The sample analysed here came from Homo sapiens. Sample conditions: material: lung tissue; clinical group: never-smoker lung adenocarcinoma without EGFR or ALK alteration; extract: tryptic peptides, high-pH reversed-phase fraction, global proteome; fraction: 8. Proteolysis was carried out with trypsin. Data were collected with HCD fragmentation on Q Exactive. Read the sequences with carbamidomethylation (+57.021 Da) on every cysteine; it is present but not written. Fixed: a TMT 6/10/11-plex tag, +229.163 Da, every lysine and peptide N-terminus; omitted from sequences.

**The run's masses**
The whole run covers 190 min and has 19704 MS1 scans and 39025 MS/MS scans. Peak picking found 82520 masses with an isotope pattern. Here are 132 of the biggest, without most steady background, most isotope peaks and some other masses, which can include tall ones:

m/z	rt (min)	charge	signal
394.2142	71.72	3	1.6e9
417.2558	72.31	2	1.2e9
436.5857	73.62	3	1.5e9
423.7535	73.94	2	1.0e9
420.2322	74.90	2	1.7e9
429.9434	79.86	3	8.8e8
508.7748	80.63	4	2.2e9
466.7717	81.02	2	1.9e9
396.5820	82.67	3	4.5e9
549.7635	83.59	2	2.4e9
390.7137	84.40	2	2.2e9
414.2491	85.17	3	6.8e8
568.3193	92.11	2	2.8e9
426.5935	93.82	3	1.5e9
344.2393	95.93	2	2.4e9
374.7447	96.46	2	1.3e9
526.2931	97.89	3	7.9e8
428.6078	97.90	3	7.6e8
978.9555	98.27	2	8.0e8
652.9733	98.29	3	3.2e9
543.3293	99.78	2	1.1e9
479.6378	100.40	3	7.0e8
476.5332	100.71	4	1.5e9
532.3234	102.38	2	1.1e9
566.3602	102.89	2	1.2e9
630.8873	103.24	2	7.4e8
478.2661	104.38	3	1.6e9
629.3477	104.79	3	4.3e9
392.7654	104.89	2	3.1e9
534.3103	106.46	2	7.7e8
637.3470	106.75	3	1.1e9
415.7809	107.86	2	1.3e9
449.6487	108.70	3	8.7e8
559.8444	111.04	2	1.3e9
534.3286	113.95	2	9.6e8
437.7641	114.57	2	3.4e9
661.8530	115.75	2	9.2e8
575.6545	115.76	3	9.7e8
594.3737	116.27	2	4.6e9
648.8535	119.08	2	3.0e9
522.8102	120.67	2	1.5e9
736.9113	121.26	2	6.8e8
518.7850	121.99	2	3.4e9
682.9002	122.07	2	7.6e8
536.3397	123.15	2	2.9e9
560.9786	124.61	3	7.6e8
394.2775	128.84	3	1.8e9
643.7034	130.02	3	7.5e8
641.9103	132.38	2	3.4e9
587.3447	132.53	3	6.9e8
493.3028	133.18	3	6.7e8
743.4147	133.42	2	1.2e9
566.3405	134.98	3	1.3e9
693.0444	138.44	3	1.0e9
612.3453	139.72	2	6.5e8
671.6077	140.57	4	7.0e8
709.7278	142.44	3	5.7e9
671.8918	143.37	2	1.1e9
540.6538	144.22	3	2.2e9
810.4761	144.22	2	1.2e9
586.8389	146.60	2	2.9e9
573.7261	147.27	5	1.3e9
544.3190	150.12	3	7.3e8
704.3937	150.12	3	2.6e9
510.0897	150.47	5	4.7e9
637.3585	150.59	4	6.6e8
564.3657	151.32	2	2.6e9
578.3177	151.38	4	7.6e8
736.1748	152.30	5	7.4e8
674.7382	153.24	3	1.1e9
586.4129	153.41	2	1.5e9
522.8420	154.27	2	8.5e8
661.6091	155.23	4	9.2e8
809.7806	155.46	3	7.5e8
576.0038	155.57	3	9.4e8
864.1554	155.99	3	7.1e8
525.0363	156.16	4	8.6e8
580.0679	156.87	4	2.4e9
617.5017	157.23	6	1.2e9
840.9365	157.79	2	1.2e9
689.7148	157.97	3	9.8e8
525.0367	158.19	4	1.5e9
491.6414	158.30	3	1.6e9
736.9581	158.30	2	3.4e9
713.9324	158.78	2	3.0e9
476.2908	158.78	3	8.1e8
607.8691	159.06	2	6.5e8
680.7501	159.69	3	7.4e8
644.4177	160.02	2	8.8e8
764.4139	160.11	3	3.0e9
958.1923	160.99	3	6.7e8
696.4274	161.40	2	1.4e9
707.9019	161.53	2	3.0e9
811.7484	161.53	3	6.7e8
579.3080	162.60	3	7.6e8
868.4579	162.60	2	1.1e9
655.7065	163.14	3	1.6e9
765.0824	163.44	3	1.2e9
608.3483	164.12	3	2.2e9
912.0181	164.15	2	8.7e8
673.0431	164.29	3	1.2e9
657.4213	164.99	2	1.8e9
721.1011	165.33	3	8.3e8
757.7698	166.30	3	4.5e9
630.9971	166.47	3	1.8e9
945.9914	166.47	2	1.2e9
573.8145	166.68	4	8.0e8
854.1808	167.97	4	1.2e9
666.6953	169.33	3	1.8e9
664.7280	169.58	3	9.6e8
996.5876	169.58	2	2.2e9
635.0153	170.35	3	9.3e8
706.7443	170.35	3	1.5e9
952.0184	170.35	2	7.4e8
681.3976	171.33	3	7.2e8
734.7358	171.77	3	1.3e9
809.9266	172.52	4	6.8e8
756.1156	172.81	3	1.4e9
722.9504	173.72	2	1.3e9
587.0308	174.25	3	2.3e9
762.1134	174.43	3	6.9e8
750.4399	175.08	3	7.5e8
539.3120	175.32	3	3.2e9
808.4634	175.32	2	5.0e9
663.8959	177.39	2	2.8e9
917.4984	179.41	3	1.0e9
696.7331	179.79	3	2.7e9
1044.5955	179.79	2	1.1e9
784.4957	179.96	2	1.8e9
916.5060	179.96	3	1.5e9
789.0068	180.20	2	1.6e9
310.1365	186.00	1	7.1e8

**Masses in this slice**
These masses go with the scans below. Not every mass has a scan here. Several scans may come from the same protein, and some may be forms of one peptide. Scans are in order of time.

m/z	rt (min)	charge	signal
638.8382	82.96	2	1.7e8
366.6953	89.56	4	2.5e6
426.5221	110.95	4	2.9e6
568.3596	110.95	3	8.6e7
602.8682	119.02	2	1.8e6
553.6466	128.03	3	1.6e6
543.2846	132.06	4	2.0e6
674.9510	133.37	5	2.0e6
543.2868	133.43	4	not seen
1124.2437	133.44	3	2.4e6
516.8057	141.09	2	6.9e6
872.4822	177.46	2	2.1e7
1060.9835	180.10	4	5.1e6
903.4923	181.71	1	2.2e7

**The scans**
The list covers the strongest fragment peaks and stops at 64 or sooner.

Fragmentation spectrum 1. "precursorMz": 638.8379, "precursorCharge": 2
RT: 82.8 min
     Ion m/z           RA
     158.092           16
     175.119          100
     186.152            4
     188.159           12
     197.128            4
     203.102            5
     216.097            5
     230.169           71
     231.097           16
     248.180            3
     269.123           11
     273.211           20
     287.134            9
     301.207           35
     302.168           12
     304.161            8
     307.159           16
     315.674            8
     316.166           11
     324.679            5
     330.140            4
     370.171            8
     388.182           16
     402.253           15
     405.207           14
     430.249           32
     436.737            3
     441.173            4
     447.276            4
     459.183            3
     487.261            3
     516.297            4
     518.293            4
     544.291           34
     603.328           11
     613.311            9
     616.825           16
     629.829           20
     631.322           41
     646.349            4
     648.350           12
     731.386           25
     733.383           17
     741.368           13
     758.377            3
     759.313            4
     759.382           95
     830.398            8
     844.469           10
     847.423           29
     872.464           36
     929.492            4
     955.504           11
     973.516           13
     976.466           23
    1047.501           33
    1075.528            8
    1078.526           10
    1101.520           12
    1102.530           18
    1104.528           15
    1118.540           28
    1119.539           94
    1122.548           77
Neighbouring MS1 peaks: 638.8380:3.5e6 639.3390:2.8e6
Peptide: AENSQLTER
Chance of being right: 0.99
Other possibilities: none close
Identified fragments: 158.092: y1-NH3, 175.119: y1, 203.102: int(TE-CO), 216.097: int(SQ), 230.169: whole tag, 231.097: int(TE), 273.211: a1, 287.134: y2-NH3, 301.207: b1, 304.161: y2, 330.140: int(NSQ), 388.182: y3-NH3, 402.253: a2, 405.207: y3, 430.249: b2, 459.183: int(ENSQ), 516.297: a3, 518.293: y4, 544.291: b3, 603.328: a4, 613.311: b4-H2O, 629.829: parent-H2O^2+, 631.322: b4, 646.349: y5, 731.386: a5, 733.383: y6, 741.368: b5-H2O, 759.382: b5, 830.398: y7-NH3, 844.469: a6, 847.423: y7, 872.464: b6, 955.504: b7-H2O, 973.516: b7, 976.466: y8

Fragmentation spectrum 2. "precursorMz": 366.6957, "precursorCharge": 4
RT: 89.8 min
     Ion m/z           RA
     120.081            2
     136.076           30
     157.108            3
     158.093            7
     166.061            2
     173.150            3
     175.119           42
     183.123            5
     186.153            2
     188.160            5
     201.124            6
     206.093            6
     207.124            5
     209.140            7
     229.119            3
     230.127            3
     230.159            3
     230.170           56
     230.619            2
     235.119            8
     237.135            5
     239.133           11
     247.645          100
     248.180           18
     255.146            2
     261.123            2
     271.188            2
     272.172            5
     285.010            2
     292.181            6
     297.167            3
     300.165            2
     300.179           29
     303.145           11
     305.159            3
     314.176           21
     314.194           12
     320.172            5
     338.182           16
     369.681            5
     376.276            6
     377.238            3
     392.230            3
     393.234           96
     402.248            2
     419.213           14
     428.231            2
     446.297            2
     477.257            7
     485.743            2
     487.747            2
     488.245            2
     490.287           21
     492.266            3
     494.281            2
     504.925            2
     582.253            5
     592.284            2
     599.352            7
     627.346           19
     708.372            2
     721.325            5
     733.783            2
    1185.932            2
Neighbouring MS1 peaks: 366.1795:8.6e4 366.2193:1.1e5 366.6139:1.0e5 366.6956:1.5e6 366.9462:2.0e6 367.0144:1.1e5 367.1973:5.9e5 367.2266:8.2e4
Peptide: YPHVEDYRR
Chance of being right: 0.99
Other possibilities: none close
Identified fragments: 136.076: Imm-Y, 157.108: y1-H2O, 158.093: y1-NH3, 175.119: y1, 201.124: int(VE-CO), 207.124: int(PH-CO), 209.140: int(HV-CO), 229.119: int(VE), 230.170: whole tag, 235.119: int(PH), 237.135: int(HV), 239.133: y3-NH3^2+, 247.645: y3^2+, 305.159: y4^2+, 314.176: b3^2+, 314.194: y2-NH3, 320.172: int(YR), 369.681: y5^2+, 393.234: b1, 419.213: y6^2+, 428.231: b5^2+, 477.257: y3-NH3, 485.743: b6^2+, 487.747: y7^2+, 490.287: b2, 494.281: y3, 592.284: y4-NH3, 599.352: a3, 627.346: b3, 721.325: y5-NH3

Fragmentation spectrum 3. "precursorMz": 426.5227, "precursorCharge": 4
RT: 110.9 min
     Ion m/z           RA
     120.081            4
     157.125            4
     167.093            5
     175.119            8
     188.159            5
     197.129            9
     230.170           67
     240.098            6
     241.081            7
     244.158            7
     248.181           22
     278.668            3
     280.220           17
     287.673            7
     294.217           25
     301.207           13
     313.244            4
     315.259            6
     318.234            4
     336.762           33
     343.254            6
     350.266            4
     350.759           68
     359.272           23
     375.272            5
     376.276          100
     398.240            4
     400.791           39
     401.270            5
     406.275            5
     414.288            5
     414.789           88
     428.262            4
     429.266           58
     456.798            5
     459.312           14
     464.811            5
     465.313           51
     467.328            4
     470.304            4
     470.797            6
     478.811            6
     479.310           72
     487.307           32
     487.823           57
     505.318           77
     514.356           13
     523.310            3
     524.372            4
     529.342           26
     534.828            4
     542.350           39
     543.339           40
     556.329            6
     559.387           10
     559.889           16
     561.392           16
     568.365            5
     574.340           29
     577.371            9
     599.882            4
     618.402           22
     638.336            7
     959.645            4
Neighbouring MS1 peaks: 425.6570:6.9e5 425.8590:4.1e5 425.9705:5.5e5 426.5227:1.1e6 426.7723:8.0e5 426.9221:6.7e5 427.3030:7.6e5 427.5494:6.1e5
Peptide: KLQEQLEK
Chance of being right: 0.99
Other possibilities: none close
Identified fragments: 230.170: whole tag, 244.158: y2-H2O^2+, 294.217: b1^2+, 350.759: b2^2+, 376.276: y1, 406.275: b3-NH3^2+, 414.789: b3^2+, 470.304: b4-H2O^2+, 470.797: b4-NH3^2+, 479.310: b4^2+, 487.307: y2-H2O, 505.318: y2, 534.828: b5-NH3^2+, 543.339: b5^2+, 599.882: b6^2+, 618.402: y3

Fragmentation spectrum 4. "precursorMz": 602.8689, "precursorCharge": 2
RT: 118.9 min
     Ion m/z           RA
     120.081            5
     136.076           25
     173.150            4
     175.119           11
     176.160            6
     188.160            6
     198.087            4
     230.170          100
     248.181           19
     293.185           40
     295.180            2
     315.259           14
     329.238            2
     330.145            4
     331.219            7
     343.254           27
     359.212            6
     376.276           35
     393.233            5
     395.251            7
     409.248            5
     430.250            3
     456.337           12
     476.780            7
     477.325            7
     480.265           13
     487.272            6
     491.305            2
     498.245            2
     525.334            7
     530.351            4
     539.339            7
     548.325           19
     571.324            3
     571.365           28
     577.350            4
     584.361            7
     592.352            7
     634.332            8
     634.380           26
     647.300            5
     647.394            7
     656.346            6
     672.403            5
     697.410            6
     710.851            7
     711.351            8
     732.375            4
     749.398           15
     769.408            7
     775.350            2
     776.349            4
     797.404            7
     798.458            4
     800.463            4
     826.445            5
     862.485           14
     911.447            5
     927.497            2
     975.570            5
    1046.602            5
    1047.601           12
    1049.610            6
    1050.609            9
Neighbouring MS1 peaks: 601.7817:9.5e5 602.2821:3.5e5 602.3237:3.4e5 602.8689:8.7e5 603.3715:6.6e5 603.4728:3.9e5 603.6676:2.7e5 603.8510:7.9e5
Peptide: ILDSGNK
Chance of being right: 0.80
Other possibilities: something else 0.20
Identified fragments: 230.170: whole tag, 315.259: a1, 343.254: b1, 376.276: y1, 456.337: b2, 571.365: b3, 697.410: b5-H2O, 732.375: y5-NH3, 749.398: y5, 862.485: y6

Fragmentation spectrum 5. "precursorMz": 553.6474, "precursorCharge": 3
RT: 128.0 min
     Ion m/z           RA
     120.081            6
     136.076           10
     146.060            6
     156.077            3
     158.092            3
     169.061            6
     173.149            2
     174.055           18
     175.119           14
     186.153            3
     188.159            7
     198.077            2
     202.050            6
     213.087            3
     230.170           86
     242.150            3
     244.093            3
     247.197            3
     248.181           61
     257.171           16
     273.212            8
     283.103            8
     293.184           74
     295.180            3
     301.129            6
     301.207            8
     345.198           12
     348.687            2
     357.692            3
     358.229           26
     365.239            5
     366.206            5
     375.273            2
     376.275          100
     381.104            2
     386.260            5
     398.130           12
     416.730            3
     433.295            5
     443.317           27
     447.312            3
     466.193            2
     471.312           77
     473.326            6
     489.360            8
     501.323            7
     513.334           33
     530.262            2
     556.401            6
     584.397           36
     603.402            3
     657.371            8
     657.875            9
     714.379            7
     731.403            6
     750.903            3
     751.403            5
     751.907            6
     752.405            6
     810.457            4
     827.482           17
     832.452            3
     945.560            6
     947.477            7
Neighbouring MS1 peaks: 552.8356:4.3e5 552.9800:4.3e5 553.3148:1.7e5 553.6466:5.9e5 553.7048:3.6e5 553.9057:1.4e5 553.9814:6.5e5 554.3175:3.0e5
Peptide: AGIIQDTW[+31.9898]HK
Chance of being right: 0.90
Other possibilities: none close
Identified fragments: 230.170: whole tag, 242.150: int(IQ), 244.093: int(QD), 257.171: y2^2+, 273.212: a1, 301.207: b1, 357.692: y3-NH3^2+, 358.229: b2, 366.206: y3^2+, 376.275: y1, 416.730: y4^2+, 443.317: a3, 471.312: b3, 513.334: y2, 556.401: a4, 584.397: b4, 714.379: y3-NH3, 731.403: y3, 810.457: b6-NH3, 827.482: b6, 832.452: y4, 947.477: y5

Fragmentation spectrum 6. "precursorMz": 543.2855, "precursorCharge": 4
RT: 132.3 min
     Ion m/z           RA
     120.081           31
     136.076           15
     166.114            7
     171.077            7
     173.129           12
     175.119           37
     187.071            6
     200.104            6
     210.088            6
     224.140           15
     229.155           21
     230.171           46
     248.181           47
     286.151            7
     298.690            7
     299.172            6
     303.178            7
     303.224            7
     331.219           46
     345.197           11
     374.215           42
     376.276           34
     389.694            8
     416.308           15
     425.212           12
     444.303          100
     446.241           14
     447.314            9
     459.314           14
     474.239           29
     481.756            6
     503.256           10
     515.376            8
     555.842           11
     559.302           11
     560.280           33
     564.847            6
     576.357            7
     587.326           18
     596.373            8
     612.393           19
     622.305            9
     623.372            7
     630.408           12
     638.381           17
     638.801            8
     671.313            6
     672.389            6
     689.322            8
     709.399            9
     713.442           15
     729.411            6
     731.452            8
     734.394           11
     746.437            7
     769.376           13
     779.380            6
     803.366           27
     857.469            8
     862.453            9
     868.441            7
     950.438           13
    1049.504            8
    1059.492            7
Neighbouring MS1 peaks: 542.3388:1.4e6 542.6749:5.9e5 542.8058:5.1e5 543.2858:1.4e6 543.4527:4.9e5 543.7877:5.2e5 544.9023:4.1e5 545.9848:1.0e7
Peptide: TLVSTVGSM[+15.9949]VFNEGEAQR
Chance of being right: 0.90
Other possibilities: none close
Identified fragments: 120.081: Imm-F, 175.119: y1, 187.071: int(EG), 200.104: int(AQ), 230.171: whole tag, 286.151: y2-NH3, 303.178: y2, 303.224: a1, 331.219: b1, 374.215: y3, 416.308: a2, 444.303: b2, 503.256: y4, 515.376: a3, 560.280: y5, 612.393: b4-H2O, 630.408: b4, 671.313: y6-H2O, 689.322: y6, 713.442: b5-H2O, 731.452: b5, 803.366: y7, 950.438: y8, 1049.504: y9

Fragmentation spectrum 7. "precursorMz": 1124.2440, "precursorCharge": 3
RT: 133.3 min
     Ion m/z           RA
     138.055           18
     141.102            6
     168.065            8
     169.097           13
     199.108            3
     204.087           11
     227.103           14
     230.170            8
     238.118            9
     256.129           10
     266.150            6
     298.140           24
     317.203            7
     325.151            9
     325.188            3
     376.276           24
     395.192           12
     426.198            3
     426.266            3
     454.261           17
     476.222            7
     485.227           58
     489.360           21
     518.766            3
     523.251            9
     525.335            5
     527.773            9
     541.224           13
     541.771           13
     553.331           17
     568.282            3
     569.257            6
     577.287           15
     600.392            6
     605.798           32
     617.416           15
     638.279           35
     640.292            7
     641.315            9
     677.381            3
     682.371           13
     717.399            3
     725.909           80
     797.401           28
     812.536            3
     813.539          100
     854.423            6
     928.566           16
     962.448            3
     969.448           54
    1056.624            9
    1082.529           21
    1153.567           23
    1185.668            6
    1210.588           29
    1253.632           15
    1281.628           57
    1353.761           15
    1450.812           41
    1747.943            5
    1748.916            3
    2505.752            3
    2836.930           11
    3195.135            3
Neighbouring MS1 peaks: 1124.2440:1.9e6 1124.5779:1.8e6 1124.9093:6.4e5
Peptide: SHVEDGDIAGAPASSPEAPPAEQDPVQLK
Chance of being right: 0.99
Other possibilities: none close
Identified fragments: 141.102: int(AP-CO), 169.097: int(AP), 199.108: int(PE-CO), 227.103: int(PE), 230.170: whole tag, 238.118: int(PAS-H2O), 256.129: int(PAS), 266.150: int(APP), 298.140: int(PEA), 317.203: b1, 325.188: int(PVQ), 376.276: y1, 395.192: int(PEAP), 426.198: int(PAEQ), 426.266: a2, 454.261: b2, 476.222: b7-H2O^2+, 485.227: b7^2+, 489.360: y2, 523.251: int(PPAEQ), 525.335: a3, 541.224: int(PAEQD), 541.771: b8^2+, 553.331: b3, 568.282: b9-H2O^2+, 569.257: int(PASSPE), 577.287: b9^2+, 600.392: y3-NH3, 605.798: b10^2+, 617.416: y3, 638.279: int(PPAEQD), 641.315: b11^2+, 677.381: y10^2+, 682.371: b4, 717.399: y11-NH3^2+, 725.909: y11^2+, 797.401: b5, 813.539: y5, 854.423: b6, 928.566: y6, 969.448: b7, 1056.624: y7, 1082.529: b8, 1153.567: b9, 1185.668: y8, 1210.588: b10, 1253.632: a11, 1281.628: b11, 1353.761: y10, 1450.812: y11, 1747.943: y14

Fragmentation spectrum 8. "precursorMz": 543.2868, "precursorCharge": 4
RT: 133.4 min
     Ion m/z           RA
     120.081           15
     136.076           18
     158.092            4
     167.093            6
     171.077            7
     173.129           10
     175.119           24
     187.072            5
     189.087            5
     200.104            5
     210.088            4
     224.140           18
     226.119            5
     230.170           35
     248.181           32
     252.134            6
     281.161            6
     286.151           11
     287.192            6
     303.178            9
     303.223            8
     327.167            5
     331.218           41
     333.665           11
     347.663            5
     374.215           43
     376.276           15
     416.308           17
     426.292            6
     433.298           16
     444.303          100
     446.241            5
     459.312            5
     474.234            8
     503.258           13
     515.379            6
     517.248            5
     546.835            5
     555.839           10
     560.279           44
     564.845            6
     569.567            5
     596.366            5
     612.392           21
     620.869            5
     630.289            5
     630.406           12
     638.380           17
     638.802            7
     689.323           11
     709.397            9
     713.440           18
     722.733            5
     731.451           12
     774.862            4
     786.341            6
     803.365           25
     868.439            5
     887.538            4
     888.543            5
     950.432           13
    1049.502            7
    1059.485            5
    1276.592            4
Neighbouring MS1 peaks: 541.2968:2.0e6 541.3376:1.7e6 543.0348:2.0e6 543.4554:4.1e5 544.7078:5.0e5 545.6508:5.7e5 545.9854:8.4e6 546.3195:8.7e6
The same precursor as scan 6. The peaks in common include that scan's y2, y3, y4, y5, y6, y7, y8 and y9.
Peptide: TLVSTVGSM[+15.9949]VFNEGEAQR
Chance of being right: 0.90
Other possibilities: none close
Identified fragments: 120.081: Imm-F, 158.092: y1-NH3, 171.077: int(ST-H2O), 175.119: y1, 187.072: int(EG), 189.087: int(ST), 200.104: int(AQ), 230.170: whole tag, 252.134: y4^2+, 286.151: y2-NH3, 303.178: y2, 303.223: a1, 331.218: b1, 374.215: y3, 416.308: a2, 426.292: b2-H2O, 444.303: b2, 503.258: y4, 515.379: a3, 560.279: y5, 612.392: b4-H2O, 630.406: b4, 689.323: y6, 713.440: b5-H2O, 731.451: b5, 786.341: y7-NH3, 803.365: y7, 887.538: b7, 888.543: b7 M+1, 950.432: y8, 1049.502: y9, 1276.592: y12-CH4SO

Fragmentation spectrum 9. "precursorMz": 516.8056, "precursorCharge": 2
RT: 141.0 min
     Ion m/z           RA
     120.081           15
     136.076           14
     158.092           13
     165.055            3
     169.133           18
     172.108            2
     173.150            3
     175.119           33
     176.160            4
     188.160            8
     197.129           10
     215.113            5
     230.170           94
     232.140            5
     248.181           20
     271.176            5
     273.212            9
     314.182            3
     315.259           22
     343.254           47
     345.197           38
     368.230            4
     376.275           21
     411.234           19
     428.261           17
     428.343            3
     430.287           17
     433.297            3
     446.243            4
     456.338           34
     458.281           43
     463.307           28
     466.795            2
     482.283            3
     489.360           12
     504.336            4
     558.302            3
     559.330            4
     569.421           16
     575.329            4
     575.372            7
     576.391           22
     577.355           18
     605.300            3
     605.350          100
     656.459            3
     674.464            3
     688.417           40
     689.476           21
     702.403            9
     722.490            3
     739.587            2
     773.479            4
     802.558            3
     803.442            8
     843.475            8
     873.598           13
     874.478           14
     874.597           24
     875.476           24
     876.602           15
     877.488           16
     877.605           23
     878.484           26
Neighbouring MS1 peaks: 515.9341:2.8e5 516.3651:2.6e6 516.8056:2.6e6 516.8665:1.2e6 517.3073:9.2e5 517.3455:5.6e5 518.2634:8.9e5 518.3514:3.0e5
Peptide: DLFPVGR
Chance of being right: 0.99
Other possibilities: none close
Identified fragments: 120.081: Imm-F, 158.092: y1-NH3, 175.119: y1, 215.113: y2-NH3, 230.170: whole tag, 232.140: y2, 314.182: y3-NH3, 345.197: b1, 411.234: y4-NH3, 428.261: y4, 430.287: a2, 458.281: b2, 558.302: y5-NH3, 575.329: y5, 577.355: a3, 605.350: b3, 688.417: y6, 702.403: b4

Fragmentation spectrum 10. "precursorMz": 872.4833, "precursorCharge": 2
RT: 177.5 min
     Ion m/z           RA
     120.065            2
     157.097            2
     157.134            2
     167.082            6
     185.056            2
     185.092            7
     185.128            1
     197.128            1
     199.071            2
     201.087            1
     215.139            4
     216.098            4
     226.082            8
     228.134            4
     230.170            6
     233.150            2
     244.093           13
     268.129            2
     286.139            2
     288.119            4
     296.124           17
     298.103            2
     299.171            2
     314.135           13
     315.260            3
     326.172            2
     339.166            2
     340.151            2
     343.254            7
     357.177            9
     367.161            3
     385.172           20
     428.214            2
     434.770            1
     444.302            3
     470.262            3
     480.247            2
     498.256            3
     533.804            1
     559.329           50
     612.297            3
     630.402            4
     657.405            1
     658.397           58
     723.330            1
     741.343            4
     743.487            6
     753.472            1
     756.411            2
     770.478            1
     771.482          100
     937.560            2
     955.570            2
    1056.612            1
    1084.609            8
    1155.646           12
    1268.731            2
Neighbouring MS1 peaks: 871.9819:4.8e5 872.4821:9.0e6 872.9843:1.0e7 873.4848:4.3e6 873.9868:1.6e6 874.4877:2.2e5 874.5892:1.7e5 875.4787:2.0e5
Peptide: ITDVIPSEAINELT
Chance of being right: 0.99
Other possibilities: none close
Identified fragments: 120.065: y1, 157.097: int(PS-CO), 157.134: int(AI-CO), 167.082: int(PS-H2O), 185.092: int(PS), 185.128: int(AI), 201.087: int(EA), 215.139: y2-H2O, 216.098: int(NE-CO), 226.082: int(NE-H2O), 228.134: int(IN), 230.170: whole tag, 233.150: y2, 244.093: int(NE), 288.119: int(SEA), 296.124: int(PSE-H2O), 299.171: int(AIN), 314.135: int(PSE), 315.260: a1, 339.166: int(INE-H2O), 343.254: b1, 357.177: int(INE), 385.172: int(PSEA), 428.214: int(EAIN), 444.302: b2, 470.262: int(INEL), 498.256: int(PSEAI), 559.329: b3, 612.297: int(PSEAIN), 630.402: a4, 658.397: b4, 743.487: a5, 753.472: b5-H2O, 771.482: b5, 937.560: b7-H2O, 955.570: b7, 1056.612: a8, 1084.609: b8, 1155.646: b9, 1268.731: b10

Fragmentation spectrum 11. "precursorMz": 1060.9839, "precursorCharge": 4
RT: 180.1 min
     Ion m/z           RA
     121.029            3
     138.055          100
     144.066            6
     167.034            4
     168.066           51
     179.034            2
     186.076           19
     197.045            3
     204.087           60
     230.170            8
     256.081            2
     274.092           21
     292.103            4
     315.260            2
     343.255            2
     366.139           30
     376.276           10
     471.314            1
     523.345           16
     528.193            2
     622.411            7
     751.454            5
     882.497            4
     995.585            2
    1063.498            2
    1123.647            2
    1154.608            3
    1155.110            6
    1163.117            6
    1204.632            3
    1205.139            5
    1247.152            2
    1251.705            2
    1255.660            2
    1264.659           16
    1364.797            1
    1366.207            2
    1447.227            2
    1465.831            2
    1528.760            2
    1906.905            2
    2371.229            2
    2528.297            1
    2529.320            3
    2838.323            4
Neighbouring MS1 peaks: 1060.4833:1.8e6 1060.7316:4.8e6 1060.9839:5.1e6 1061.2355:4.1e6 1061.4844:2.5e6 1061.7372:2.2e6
Peptide: LGACN[+1913.6770]DTLQQLMEVFK selected as M+2
Chance of being right: 0.90
Other possibilities: none close
Identified fragments: 138.055: oxonium HexNAc fragment, 144.066: oxonium HexNAc fragment, 168.066: oxonium HexNAc-2H2O, 186.076: oxonium HexNAc-H2O, 204.087: oxonium HexNAc, 230.170: whole tag, 274.092: oxonium NeuAc-H2O, 292.103: oxonium NeuAc, 315.260: a1, 343.255: b1, 366.139: oxonium HexHexNAc, 376.276: y1, 471.314: b3, 523.345: y2, 528.193: oxonium Hex2HexNAc, 622.411: y3, 751.454: y4, 882.497: y5, 995.585: y6, 1123.647: y7, 1163.117: Y0^2+, 1251.705: y8, 1264.659: Y1^2+, 1364.797: y9, 1366.207: Y2^2+, 1447.227: Y3^2+, 1465.831: y10, 2528.297: Y1, 2529.320: Y1 M+1

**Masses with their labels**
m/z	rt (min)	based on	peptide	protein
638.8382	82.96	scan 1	AENSQLTER	RRBP1
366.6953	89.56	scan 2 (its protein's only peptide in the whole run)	YPHVEDYRR	PSME3 (rests on one peptide)
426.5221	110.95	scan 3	KLQEQLEK	RRBP1
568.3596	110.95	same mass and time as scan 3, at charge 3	KLQEQLEK	RRBP1
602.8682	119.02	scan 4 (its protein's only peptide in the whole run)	ILDSGNK (uncertain)	CXCL6, if the peptide is right (rests on one peptide)
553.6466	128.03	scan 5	AGIIQDTW[+31.9898]HK	RRBP1
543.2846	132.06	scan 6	TLVSTVGSM[+15.9949]VFNEGEAQR	RRBP1
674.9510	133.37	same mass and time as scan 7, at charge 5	SHVEDGDIAGAPASSPEAPPAEQDPVQLK	RRBP1
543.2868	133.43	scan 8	TLVSTVGSM[+15.9949]VFNEGEAQR	RRBP1
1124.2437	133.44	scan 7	SHVEDGDIAGAPASSPEAPPAEQDPVQLK	RRBP1
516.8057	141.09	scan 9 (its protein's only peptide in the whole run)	DLFPVGR	CRYZL1 (rests on one peptide)
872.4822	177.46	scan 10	ITDVIPSEAINELT	SERPINC1
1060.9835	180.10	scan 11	LGACN[+1913.6770]DTLQQLMEVFK selected as M+2	SERPINC1
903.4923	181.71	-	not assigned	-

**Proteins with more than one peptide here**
- Scans 1, 3, 5, 6, 7 and 8: 5 peptides of Ribosome-binding protein 1 (RRBP1, Q9P2E9). These scans cover residues 652-669, 678-687, 948-956, 1263-1291 and 1390-1397 of its 1410 residues.
- Scans 10 and 11: 2 peptides of Antithrombin-III (SERPINC1, P01008). These scans cover residues 124-139 and 230-243 of its 464 residues.